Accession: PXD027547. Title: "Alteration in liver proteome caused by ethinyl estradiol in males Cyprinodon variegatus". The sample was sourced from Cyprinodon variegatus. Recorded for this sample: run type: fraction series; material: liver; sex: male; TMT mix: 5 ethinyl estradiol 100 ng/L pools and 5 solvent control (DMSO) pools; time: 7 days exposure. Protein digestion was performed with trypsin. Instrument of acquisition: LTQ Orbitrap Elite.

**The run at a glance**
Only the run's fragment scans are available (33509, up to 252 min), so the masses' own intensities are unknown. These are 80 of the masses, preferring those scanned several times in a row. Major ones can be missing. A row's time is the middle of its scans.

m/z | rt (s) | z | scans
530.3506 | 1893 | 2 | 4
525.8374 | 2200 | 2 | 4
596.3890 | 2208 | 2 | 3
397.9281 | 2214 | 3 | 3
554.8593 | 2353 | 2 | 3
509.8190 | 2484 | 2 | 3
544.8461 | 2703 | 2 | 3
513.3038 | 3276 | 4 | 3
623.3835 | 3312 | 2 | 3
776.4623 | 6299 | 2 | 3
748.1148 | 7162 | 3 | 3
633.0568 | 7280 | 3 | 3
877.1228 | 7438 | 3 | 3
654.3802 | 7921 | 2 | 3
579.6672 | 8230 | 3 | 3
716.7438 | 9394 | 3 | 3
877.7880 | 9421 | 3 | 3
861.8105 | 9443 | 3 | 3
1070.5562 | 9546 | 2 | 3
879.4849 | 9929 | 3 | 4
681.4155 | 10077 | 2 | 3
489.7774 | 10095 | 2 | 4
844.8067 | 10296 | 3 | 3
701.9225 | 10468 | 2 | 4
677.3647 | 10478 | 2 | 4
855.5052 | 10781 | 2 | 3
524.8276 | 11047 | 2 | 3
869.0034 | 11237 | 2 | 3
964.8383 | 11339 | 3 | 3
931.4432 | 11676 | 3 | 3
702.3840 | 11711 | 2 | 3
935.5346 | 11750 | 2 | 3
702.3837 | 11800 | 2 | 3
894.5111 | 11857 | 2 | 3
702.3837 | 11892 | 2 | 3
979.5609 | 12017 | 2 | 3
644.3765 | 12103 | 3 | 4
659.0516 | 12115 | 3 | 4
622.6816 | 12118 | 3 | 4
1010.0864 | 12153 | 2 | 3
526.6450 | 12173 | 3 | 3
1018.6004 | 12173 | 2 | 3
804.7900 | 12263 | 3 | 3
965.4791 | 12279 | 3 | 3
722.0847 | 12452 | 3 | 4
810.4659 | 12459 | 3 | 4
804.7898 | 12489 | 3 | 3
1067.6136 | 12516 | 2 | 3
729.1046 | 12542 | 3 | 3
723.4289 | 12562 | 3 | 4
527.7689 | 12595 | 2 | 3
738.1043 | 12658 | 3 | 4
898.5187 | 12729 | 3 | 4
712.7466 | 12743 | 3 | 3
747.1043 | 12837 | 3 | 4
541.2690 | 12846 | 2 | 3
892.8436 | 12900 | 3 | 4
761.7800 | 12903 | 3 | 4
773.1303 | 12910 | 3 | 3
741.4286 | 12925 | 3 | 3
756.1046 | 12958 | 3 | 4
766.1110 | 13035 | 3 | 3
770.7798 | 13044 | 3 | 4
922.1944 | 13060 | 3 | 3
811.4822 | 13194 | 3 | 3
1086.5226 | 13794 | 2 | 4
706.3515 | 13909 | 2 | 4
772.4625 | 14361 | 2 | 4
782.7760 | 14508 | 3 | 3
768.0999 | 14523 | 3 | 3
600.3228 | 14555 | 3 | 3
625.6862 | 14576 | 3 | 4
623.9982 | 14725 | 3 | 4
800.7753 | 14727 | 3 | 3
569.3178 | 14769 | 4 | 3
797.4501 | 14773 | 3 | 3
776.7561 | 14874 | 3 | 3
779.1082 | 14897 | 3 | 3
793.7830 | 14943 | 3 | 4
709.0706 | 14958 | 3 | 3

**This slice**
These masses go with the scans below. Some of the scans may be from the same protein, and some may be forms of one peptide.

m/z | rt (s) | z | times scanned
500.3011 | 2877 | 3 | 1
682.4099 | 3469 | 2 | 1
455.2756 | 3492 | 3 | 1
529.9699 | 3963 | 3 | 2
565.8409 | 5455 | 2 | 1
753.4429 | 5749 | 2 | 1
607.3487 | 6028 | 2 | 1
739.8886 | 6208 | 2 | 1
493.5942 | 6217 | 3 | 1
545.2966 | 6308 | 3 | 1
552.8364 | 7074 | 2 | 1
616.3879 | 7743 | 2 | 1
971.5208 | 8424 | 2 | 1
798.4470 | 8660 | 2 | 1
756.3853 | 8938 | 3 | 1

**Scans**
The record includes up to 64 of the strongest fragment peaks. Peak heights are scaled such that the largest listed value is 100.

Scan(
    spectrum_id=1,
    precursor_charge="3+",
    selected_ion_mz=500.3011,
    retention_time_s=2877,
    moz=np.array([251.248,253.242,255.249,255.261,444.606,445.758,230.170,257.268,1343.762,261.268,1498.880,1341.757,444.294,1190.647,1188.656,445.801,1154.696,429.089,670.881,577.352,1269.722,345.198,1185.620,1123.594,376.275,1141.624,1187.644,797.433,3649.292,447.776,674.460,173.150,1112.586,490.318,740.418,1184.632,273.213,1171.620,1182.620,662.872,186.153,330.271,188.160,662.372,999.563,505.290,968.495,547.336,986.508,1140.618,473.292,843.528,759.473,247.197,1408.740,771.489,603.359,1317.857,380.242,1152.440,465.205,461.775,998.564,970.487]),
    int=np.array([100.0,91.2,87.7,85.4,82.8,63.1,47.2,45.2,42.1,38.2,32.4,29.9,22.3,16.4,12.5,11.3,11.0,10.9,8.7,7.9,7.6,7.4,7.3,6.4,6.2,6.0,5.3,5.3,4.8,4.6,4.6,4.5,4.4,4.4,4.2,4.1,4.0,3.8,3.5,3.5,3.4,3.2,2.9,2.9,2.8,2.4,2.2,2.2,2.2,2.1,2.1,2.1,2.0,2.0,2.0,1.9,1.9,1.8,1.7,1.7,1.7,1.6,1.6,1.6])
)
Suggested sequence: [+229.1629]-DK[+229.1629]GYSNK[+229.1629]
Confidence: 90%
Source protein: Scinderin like b (A0A3Q2DR80)
Fragment ions: 230.17: tag ion; 345.20: b1; 376.28: y1; 380.24: b3++; 461.78: b4++; 473.29: y2-NH3; 490.32: y2; 505.29: b5++; 577.35: y3; 674.46: a2; 740.42: y4; 759.47: b3; 797.43: y5; 1154.70: y6; 1498.88: prec

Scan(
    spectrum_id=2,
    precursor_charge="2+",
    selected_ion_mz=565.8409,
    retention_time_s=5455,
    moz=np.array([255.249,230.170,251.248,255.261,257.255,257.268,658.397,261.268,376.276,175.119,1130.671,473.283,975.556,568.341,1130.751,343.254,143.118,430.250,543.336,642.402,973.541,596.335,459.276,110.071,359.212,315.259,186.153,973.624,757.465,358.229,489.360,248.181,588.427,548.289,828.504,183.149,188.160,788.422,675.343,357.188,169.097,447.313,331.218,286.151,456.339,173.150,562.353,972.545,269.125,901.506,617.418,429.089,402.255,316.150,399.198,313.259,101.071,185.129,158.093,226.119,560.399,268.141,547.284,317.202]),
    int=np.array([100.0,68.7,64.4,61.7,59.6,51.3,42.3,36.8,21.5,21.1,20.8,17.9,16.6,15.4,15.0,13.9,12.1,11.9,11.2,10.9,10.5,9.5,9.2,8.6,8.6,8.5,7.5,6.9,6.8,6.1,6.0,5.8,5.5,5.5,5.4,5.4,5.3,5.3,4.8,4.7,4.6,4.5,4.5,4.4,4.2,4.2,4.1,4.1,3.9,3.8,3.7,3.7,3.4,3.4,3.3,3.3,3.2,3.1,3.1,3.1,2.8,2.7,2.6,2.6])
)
Suggested sequence: [+229.1629]-LLSDVAQR
Confidence: 99%
Source protein: Protein disulfide-isomerase A5 (A0A3Q2DAV5)
Fragment ions: 101.07: immonium Q; 158.09: y1-NH3; 175.12: y1; 230.17: tag ion; 286.15: y2-NH3; 315.26: a1; 343.25: b1; 357.19: y3-NH3; 456.34: b2; 473.28: y4; 658.40: b4; 675.34: y6; 757.47: b5; 788.42: y7; 828.50: b6; 1130.67: prec

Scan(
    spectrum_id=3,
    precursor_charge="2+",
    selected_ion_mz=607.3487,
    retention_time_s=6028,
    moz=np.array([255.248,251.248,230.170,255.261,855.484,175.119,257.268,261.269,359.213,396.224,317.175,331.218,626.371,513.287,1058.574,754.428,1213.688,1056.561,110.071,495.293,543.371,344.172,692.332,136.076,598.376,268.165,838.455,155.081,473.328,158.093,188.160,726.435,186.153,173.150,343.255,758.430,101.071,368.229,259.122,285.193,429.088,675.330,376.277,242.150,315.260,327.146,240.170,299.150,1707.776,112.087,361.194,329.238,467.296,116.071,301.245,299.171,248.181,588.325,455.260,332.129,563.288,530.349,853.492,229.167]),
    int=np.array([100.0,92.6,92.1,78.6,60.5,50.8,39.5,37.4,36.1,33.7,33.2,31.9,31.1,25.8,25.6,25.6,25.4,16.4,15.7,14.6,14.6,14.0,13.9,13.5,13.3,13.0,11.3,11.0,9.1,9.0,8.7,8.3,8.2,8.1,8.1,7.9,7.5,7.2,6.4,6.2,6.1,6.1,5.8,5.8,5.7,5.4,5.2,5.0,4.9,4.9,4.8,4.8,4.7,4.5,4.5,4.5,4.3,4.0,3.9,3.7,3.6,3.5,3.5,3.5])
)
Suggested sequence: [+229.1629]-EPGLQVWR
Confidence: 99%
Source protein: Scinderin like b (A0A3Q2DR80)
Fragment ions: 101.07: immonium Q; 112.09: immonium R-NH3; 158.09: y1-NH3; 175.12: y1; 230.17: tag ion; 268.17: internal-PGL; 299.17: internal-GLQ; 331.22: a1; 344.17: y2-NH3; 359.21: b1; 361.19: y2; 396.22: internal-PGLQ; 495.29: internal-PGLQV; 513.29: b3; 588.33: y4; 598.38: a4; 626.37: b4; 726.44: a5; 754.43: b5; 758.43: y6; 838.46: y7-NH3; 853.49: b6; 855.48: y7; 1213.69: prec

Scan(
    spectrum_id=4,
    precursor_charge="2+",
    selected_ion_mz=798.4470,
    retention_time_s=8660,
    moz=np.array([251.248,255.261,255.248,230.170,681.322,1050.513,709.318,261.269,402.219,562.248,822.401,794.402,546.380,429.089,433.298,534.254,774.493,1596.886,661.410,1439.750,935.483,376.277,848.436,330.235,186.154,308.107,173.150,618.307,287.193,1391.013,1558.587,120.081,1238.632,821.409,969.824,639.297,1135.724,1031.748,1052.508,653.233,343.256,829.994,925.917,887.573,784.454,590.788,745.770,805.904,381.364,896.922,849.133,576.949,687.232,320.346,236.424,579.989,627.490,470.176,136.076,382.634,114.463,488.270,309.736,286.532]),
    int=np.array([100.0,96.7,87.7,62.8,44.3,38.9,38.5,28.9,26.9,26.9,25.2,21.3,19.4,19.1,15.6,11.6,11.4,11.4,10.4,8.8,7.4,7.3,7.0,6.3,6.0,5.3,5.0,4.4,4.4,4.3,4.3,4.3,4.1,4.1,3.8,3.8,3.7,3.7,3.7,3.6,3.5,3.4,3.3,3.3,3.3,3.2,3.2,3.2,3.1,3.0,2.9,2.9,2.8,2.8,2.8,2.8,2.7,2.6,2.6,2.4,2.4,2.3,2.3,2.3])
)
Suggested sequence: [+229.1629]-GDC[+57.0215]FIIDLGK[+229.1629]
Confidence: 99%
Source protein: Scinderin like b (A0A3Q2DR80)
Fragment ions: 120.08: immonium F; 230.17: tag ion; 287.19: b1; 376.28: y1; 402.22: b2; 433.30: y2; 534.25: a3; 546.38: y3; 562.25: b3; 661.41: y4; 681.32: a4; 709.32: b4; 774.49: y5; 794.40: a5; 822.40: b5; 887.57: y6; 935.48: b6; 1050.51: b7

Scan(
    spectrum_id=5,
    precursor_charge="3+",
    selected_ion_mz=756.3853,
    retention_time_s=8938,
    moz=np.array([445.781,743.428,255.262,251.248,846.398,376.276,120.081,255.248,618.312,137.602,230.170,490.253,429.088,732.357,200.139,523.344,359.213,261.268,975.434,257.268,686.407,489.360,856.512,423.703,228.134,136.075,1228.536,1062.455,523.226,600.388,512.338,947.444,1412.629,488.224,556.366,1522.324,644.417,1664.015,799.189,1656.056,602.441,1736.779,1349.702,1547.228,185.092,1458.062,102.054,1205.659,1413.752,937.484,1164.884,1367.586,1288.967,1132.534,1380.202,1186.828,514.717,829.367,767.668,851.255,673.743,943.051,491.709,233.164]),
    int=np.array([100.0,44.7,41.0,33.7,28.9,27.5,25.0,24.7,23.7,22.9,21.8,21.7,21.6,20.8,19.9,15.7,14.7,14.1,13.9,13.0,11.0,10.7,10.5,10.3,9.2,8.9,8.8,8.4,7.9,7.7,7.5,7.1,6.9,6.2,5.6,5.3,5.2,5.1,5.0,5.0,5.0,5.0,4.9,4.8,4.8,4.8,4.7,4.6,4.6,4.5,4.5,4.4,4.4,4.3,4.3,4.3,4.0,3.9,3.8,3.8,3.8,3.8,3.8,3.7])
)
Suggested sequence: [+229.1629]-EMQNNESTTFLGYFK[+229.1629]
Confidence: 99%
Source protein: Scinderin like b (A0A3Q2DR80)
Fragment ions: 102.05: immonium E; 120.08: immonium F; 136.08: immonium Y; 230.17: tag ion; 359.21: b1; 376.28: y1; 490.25: b2; 523.34: y2; 618.31: b3; 686.41: y3; 732.36: b4; 743.43: y4; 829.37: b5-NH3; 846.40: b5; 856.51: y5; 947.44: a6; 975.43: b6

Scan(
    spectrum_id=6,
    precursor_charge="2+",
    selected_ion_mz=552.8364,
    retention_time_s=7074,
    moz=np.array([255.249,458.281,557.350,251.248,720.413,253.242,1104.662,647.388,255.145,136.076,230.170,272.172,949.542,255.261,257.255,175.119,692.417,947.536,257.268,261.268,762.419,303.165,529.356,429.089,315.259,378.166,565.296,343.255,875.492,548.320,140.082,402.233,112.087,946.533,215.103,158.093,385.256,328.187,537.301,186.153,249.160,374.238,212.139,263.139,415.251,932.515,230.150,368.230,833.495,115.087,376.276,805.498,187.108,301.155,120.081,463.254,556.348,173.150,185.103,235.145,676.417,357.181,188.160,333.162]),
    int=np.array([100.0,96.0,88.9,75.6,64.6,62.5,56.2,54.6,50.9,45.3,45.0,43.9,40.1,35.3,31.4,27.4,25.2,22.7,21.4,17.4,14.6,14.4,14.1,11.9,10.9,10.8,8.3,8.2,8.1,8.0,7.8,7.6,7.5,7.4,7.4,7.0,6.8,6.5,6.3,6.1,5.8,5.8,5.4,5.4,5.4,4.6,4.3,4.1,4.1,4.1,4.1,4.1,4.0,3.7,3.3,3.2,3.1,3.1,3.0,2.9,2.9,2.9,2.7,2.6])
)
Suggested sequence: [+229.1629]-LDVYIPR
Confidence: 90%
Source protein: Kynurenine formamidase (AFMID, A0A3Q2DD51)
Fragment ions: 112.09: immonium R-NH3; 136.08: immonium Y; 158.09: y1-NH3; 175.12: y1; 187.11: internal-DV-CO; 215.10: internal-DV; 230.17: tag ion; 235.15: internal-VY-CO; 255.15: y2-NH3; 263.14: internal-VY; 272.17: y2; 315.26: a1; 343.26: b1; 368.23: y3-NH3; 378.17: internal-DVY; 385.26: y3; 458.28: b2; 529.36: a3; 548.32: y4; 557.35: b3; 647.39: y5; 692.42: a4; 720.41: b4; 762.42: y6; 805.50: a5; 833.50: b5; 1104.66: prec

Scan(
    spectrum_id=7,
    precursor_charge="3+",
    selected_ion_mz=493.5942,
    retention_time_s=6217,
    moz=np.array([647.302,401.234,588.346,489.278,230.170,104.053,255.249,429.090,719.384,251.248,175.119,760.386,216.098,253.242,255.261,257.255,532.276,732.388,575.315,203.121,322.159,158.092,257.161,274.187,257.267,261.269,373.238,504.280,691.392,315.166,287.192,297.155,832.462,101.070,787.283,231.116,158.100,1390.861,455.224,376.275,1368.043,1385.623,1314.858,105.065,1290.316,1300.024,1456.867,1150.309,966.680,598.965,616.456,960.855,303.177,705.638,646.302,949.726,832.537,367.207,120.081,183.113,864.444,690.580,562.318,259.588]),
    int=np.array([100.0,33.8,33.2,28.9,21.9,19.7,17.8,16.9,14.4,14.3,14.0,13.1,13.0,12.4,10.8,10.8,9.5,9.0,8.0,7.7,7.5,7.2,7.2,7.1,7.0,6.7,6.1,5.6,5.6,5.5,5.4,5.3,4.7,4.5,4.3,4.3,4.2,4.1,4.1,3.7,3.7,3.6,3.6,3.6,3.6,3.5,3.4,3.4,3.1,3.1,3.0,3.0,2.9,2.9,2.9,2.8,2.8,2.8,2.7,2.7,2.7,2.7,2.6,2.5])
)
Suggested sequence: [+229.1629]-GNMDLMVSQVR
Confidence: 99%
Source protein: Kynurenine formamidase (AFMID, A0A3Q2DD51)
Fragment ions: 101.07: immonium Q; 104.05: immonium M; 158.09: y1-NH3; 175.12: y1; 203.12: internal-MV-CO; 216.10: internal-SQ; 230.17: tag ion; 231.12: internal-MV; 257.16: y2-NH3; 274.19: y2; 287.19: b1; 297.16: internal-VSQ-H2O; 315.17: internal-VSQ; 373.24: a2; 401.23: b2; 489.28: y4; 504.28: a3; 532.28: b3; 588.35: y5; 647.30: b4; 719.38: y6; 732.39: a5; 760.39: b5

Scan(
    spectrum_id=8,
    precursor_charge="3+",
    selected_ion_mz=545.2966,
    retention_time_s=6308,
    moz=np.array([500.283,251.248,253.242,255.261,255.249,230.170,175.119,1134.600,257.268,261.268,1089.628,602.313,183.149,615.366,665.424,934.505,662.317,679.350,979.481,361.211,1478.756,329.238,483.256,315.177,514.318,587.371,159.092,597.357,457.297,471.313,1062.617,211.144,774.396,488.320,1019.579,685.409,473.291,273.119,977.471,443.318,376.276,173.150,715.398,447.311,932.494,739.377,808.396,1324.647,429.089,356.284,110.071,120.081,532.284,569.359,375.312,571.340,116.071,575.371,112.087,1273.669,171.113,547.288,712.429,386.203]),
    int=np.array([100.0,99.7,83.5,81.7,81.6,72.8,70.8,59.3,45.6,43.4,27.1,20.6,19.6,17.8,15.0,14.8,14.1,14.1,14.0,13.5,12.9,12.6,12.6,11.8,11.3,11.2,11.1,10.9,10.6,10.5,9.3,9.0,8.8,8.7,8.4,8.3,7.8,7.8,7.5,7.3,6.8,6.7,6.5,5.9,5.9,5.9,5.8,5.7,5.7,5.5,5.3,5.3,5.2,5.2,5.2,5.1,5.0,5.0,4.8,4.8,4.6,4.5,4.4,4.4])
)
Suggested sequence: [+229.1629]-MWDK[+229.1629]DPLDR
Confidence: 99%
Source protein: Scinderin like b (A0A3Q2DR80)
Fragment ions: 112.09: immonium R-NH3; 159.09: immonium W; 175.12: y1; 230.17: tag ion; 273.12: y2-NH3; 361.21: b1; 386.20: y3-NH3; 483.26: y4-NH3; 500.28: y4; 547.29: b2; 662.32: b3; 774.40: internal-WDK[+229.1629]D; 1019.58: b4; 1134.60: b5; 1273.67: y8

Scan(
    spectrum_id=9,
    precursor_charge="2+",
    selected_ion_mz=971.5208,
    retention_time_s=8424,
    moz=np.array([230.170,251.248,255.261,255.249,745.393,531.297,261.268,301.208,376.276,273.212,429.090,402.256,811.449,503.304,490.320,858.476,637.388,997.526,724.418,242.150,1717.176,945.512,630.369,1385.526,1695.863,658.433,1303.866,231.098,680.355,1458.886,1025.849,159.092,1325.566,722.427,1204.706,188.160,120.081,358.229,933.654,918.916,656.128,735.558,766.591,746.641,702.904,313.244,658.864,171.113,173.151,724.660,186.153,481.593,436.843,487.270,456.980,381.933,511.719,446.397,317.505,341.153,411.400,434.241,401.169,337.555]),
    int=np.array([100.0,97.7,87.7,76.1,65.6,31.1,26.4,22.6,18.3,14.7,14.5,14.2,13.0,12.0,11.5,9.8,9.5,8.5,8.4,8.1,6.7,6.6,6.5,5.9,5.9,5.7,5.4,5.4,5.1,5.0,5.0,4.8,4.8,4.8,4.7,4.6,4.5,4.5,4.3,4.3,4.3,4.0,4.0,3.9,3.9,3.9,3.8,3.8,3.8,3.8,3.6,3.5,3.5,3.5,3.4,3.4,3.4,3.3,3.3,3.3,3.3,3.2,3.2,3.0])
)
Suggested sequence: [+229.1629]-ATEVDLSWSSFNK[+229.1629]
Confidence: 99%
Source protein: Scinderin like b (A0A3Q2DR80)
Fragment ions: 120.08: immonium F; 159.09: immonium W; 230.17: tag ion; 273.21: a1; 301.21: b1; 376.28: y1; 402.26: b2; 490.32: y2; 503.30: a3; 531.30: b3; 630.37: b4; 637.39: y3; 724.42: y4; 745.39: b5; 811.45: y5; 858.48: b6; 945.51: b7; 997.53: y6

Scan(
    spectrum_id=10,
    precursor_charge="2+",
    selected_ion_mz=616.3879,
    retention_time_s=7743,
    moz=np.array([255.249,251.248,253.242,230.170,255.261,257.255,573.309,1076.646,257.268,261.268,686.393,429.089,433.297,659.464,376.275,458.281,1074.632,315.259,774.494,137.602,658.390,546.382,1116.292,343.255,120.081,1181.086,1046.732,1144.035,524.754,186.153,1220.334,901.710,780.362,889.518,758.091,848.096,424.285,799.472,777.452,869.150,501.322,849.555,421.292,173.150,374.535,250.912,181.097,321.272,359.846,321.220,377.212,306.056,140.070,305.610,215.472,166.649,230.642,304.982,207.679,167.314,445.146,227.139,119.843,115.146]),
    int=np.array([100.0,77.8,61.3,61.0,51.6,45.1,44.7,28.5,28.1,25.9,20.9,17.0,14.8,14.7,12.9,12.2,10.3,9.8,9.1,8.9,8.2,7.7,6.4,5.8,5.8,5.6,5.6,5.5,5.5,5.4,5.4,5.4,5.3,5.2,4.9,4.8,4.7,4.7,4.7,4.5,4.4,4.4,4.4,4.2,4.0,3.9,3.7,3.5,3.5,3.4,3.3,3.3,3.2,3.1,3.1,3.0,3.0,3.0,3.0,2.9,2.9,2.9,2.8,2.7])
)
Suggested sequence: [+229.1629]-LDDLIGK[+229.1629]
Confidence: 90%
Source protein: Si:ch73-234b20.5 (A0A3Q2DD21)
Fragment ions: 230.17: tag ion; 315.26: a1; 343.26: b1; 376.28: y1; 433.30: y2; 458.28: b2; 546.38: y3; 573.31: b3; 659.46: y4; 686.39: b4; 774.49: y5; 799.47: b5; 889.52: y6

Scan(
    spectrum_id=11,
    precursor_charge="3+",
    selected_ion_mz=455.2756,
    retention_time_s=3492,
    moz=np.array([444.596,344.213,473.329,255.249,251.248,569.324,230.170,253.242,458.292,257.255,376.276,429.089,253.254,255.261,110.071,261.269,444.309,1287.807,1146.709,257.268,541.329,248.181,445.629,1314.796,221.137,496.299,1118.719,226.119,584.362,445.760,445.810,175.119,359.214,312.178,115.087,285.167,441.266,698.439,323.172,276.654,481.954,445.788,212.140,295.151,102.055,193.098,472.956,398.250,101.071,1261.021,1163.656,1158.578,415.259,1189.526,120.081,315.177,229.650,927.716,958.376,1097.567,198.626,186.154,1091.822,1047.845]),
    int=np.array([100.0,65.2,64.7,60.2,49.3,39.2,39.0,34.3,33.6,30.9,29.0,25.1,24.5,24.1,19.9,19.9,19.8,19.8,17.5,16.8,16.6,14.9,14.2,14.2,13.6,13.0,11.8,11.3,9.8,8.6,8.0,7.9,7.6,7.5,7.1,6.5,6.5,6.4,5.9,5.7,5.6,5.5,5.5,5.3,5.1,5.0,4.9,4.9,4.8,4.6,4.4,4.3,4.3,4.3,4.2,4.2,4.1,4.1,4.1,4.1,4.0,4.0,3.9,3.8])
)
Suggested sequence: [+229.1629]-NPQPPQPK[+229.1629]
Confidence: 99%
Source protein: Protein disulfide-isomerase A5 (A0A3Q2DAV5)
Fragment ions: 101.07: immonium Q; 230.17: tag ion; 323.17: internal-PQP; 344.21: b1; 376.28: y1; 398.25: y5++; 441.27: b2; 473.33: y2; 541.33: a3; 569.32: b3; 584.36: y3-NH3; 698.44: y4

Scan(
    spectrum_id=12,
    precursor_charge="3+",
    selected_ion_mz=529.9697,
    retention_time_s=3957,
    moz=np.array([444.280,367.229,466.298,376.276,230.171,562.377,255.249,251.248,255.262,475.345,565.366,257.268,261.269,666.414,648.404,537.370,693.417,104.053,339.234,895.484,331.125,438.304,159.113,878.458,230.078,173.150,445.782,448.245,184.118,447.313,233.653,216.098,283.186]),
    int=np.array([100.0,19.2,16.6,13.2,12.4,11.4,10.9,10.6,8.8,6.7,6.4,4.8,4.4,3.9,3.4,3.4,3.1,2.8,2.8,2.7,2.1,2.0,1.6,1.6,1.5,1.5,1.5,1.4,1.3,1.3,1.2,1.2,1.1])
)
Suggested sequence: [+229.1629]-HVVTNDMSVK[+229.1629]
Confidence: 99%
Source protein: Scinderin like b (A0A3Q2DR80)
Fragment ions: 104.05: immonium M; 184.12: b1++; 230.17: tag ion; 233.65: b2++; 283.19: b3++; 331.13: internal-TND; 339.23: a1; 367.23: b1; 376.28: y1; 438.30: a2; 448.25: b6++; 466.30: b2; 475.35: y2; 537.37: a3; 562.38: y3; 565.37: b3; 648.40: b4-H2O; 666.41: b4; 693.42: y4; 878.46: b6-NH3; 895.48: b6

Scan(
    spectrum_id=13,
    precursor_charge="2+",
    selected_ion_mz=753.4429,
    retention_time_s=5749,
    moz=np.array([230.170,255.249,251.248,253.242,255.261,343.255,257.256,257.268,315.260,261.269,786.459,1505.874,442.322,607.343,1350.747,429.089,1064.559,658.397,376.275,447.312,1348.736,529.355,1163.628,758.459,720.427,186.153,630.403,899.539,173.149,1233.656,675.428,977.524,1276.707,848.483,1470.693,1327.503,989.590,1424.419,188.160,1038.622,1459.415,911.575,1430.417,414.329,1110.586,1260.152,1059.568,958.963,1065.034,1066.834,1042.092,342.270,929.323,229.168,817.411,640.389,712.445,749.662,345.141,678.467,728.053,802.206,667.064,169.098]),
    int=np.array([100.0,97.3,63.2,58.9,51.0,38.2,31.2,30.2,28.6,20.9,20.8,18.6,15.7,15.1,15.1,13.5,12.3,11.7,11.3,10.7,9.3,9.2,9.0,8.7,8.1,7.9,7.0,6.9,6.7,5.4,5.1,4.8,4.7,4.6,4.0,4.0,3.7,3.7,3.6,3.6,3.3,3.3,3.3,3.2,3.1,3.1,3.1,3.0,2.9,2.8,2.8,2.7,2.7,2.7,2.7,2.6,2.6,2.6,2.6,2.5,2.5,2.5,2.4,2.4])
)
Suggested sequence: [+229.1629]-IVSEQLC[+57.0215]AK[+229.1629]
Confidence: 99%
Source protein: IST1 homolog (A0A3Q2D4L4)
Fragment ions: 230.17: tag ion; 315.26: a1; 343.26: b1; 345.14: internal-SEQ; 376.28: y1; 414.33: a2; 442.32: b2; 447.31: y2; 529.36: b3; 607.34: y3; 630.40: a4; 640.39: b4-H2O; 658.40: b4; 720.43: y4; 758.46: a5; 786.46: b5; 848.48: y5; 899.54: b6; 977.52: y6; 1059.57: b7; 1064.56: y7; 1163.63: y8; 1505.87: prec

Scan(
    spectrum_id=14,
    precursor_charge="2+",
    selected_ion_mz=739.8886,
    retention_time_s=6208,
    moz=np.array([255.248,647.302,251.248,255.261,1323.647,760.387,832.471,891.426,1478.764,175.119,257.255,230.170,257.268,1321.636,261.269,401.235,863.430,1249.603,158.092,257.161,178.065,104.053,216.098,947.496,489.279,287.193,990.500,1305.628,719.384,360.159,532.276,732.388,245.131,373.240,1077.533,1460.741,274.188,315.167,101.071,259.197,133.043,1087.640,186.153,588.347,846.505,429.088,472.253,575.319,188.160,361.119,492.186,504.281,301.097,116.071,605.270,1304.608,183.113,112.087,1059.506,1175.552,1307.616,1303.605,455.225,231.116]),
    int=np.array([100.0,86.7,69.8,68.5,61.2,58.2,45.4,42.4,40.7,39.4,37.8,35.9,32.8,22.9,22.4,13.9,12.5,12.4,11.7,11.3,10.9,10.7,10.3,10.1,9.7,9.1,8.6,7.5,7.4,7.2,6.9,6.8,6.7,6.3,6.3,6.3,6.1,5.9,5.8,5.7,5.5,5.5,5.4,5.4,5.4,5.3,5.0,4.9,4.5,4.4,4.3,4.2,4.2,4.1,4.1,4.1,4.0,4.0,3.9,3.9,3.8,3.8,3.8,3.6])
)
The same neutral mass as scan 7, at another charge and at about the same time. Recurring here: that scan's b3, b4, b5, y1, y2, y4, y5 and y6.
Suggested sequence: [+229.1629]-GNMDLMVSQVR
Confidence: 99%
Source protein: Kynurenine formamidase (AFMID, A0A3Q2DD51)
Fragment ions: 101.07: immonium Q; 104.05: immonium M; 112.09: immonium R-NH3; 158.09: y1-NH3; 175.12: y1; 230.17: tag ion; 257.16: y2-NH3; 259.20: a1; 274.19: y2; 287.19: b1; 315.17: internal-VSQ; 360.16: internal-MDL; 361.12: internal-NMD; 373.24: a2; 401.24: b2; 472.25: y4-NH3; 489.28: y4; 504.28: a3; 532.28: b3; 588.35: y5; 647.30: b4; 719.38: y6; 732.39: a5; 760.39: b5; 832.47: y7; 863.43: a6; 891.43: b6; 947.50: y8; 990.50: b7; 1077.53: b8; 1175.55: y10-NH3; 1478.76: prec

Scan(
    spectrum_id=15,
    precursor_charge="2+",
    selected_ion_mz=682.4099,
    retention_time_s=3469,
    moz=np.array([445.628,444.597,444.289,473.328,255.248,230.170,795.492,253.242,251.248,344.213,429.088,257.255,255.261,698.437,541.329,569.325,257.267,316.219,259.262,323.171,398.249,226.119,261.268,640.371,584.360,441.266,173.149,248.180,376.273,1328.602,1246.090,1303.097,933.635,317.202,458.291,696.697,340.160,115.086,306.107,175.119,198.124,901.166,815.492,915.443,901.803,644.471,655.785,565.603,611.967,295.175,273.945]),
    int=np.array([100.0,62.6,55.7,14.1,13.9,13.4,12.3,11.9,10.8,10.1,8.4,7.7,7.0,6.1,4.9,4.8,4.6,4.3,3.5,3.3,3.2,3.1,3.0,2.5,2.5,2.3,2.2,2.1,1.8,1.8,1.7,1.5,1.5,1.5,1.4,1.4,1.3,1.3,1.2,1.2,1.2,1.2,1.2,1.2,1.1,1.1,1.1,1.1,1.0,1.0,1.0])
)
Same neutral mass as scan 11, in a different charge state and at about the same time. Recurring here: scan 11's b1, b2, b3, y1, y2, y4 and y5++.
Suggested sequence: [+229.1629]-NPQPPQPK[+229.1629]
Confidence: 99%
Source protein: Protein disulfide-isomerase A5 (A0A3Q2DAV5)
Fragment ions: 230.17: tag ion; 316.22: a1; 344.21: b1; 376.27: y1; 398.25: y5++; 441.27: b2; 473.33: y2; 541.33: a3; 569.33: b3; 584.36: y3-NH3; 698.44: y4; 795.49: y5

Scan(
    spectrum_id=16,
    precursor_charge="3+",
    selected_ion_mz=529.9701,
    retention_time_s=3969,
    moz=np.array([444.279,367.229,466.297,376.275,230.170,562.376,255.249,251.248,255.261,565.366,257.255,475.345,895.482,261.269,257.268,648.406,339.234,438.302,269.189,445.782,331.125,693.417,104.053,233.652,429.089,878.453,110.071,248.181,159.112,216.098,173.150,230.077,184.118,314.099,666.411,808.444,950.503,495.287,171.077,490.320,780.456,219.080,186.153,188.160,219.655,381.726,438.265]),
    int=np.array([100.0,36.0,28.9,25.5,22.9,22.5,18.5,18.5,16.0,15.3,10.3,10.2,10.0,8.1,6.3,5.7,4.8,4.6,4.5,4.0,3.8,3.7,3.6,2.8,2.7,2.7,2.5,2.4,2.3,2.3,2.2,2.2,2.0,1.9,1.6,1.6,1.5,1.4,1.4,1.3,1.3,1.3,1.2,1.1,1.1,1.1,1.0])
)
Same precursor as scan 12 and at about the same time. Shared peaks include that scan's b2++, b3, b4, b6, y1, y2, y3 and y4.
Suggested sequence: [+229.1629]-HVVTNDMSVK[+229.1629]
Confidence: 99%
Source protein: Scinderin like b (A0A3Q2DR80)
Fragment ions: 104.05: immonium M; 110.07: immonium H; 184.12: b1++; 216.10: internal-TN; 219.08: internal-MS; 230.08: internal-ND; 230.17: tag ion; 233.65: b2++; 331.13: internal-TND; 339.23: a1; 367.23: b1; 376.28: y1; 381.73: b5-H2O++; 438.30: a2; 466.30: b2; 475.35: y2; 562.38: y3; 565.37: b3; 648.41: b4-H2O; 666.41: b4; 693.42: y4; 780.46: b5; 808.44: y5; 878.45: b6-NH3; 895.48: b6

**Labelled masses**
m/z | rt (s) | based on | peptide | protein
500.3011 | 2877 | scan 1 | [+229.1629]-DK[+229.1629]GYSNK[+229.1629] | Scinderin like b (A0A3Q2DR80)
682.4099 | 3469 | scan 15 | [+229.1629]-NPQPPQPK[+229.1629] | Protein disulfide-isomerase A5 (A0A3Q2DAV5)
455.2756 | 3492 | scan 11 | [+229.1629]-NPQPPQPK[+229.1629] | Protein disulfide-isomerase A5 (A0A3Q2DAV5)
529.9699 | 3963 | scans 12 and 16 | [+229.1629]-HVVTNDMSVK[+229.1629] | Scinderin like b (A0A3Q2DR80)
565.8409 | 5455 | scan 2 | [+229.1629]-LLSDVAQR | Protein disulfide-isomerase A5 (A0A3Q2DAV5)
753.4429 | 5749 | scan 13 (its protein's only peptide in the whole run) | [+229.1629]-IVSEQLC[+57.0215]AK[+229.1629] | IST1 homolog (A0A3Q2D4L4) (rests on one peptide)
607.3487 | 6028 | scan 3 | [+229.1629]-EPGLQVWR | Scinderin like b (A0A3Q2DR80)
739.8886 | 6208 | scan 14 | [+229.1629]-GNMDLMVSQVR | AFMID
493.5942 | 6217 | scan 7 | [+229.1629]-GNMDLMVSQVR | AFMID
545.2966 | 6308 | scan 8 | [+229.1629]-MWDK[+229.1629]DPLDR | Scinderin like b (A0A3Q2DR80)
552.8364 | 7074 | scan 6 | [+229.1629]-LDVYIPR | AFMID
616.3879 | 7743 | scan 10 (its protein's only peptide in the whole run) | [+229.1629]-LDDLIGK[+229.1629] | Si:ch73-234b20.5 (A0A3Q2DD21) (rests on one peptide)
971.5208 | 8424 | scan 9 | [+229.1629]-ATEVDLSWSSFNK[+229.1629] | Scinderin like b (A0A3Q2DR80)
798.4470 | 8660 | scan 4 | [+229.1629]-GDC[+57.0215]FIIDLGK[+229.1629] | Scinderin like b (A0A3Q2DR80)
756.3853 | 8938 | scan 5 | [+229.1629]-EMQNNESTTFLGYFK[+229.1629] | Scinderin like b (A0A3Q2DR80)

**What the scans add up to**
- Scans 1, 3, 4, 5, 8, 9, 12 and 16: 7 peptides of Scinderin like b (A0A3Q2DR80). These scans cover residues 13-20, 92-106, 122-131, 144-166, 296-302 and 657-665 of its 670 residues.
- Scans 2, 11 and 15: 2 peptides of Protein disulfide-isomerase A5 (A0A3Q2DAV5). These scans cover residues 73-80 and 265-272 of its 323 residues.
- Scans 6, 7 and 14: 2 peptides of Kynurenine formamidase (AFMID, A0A3Q2DD51). These scans cover residues 65-71 and 121-131 of its 293 residues.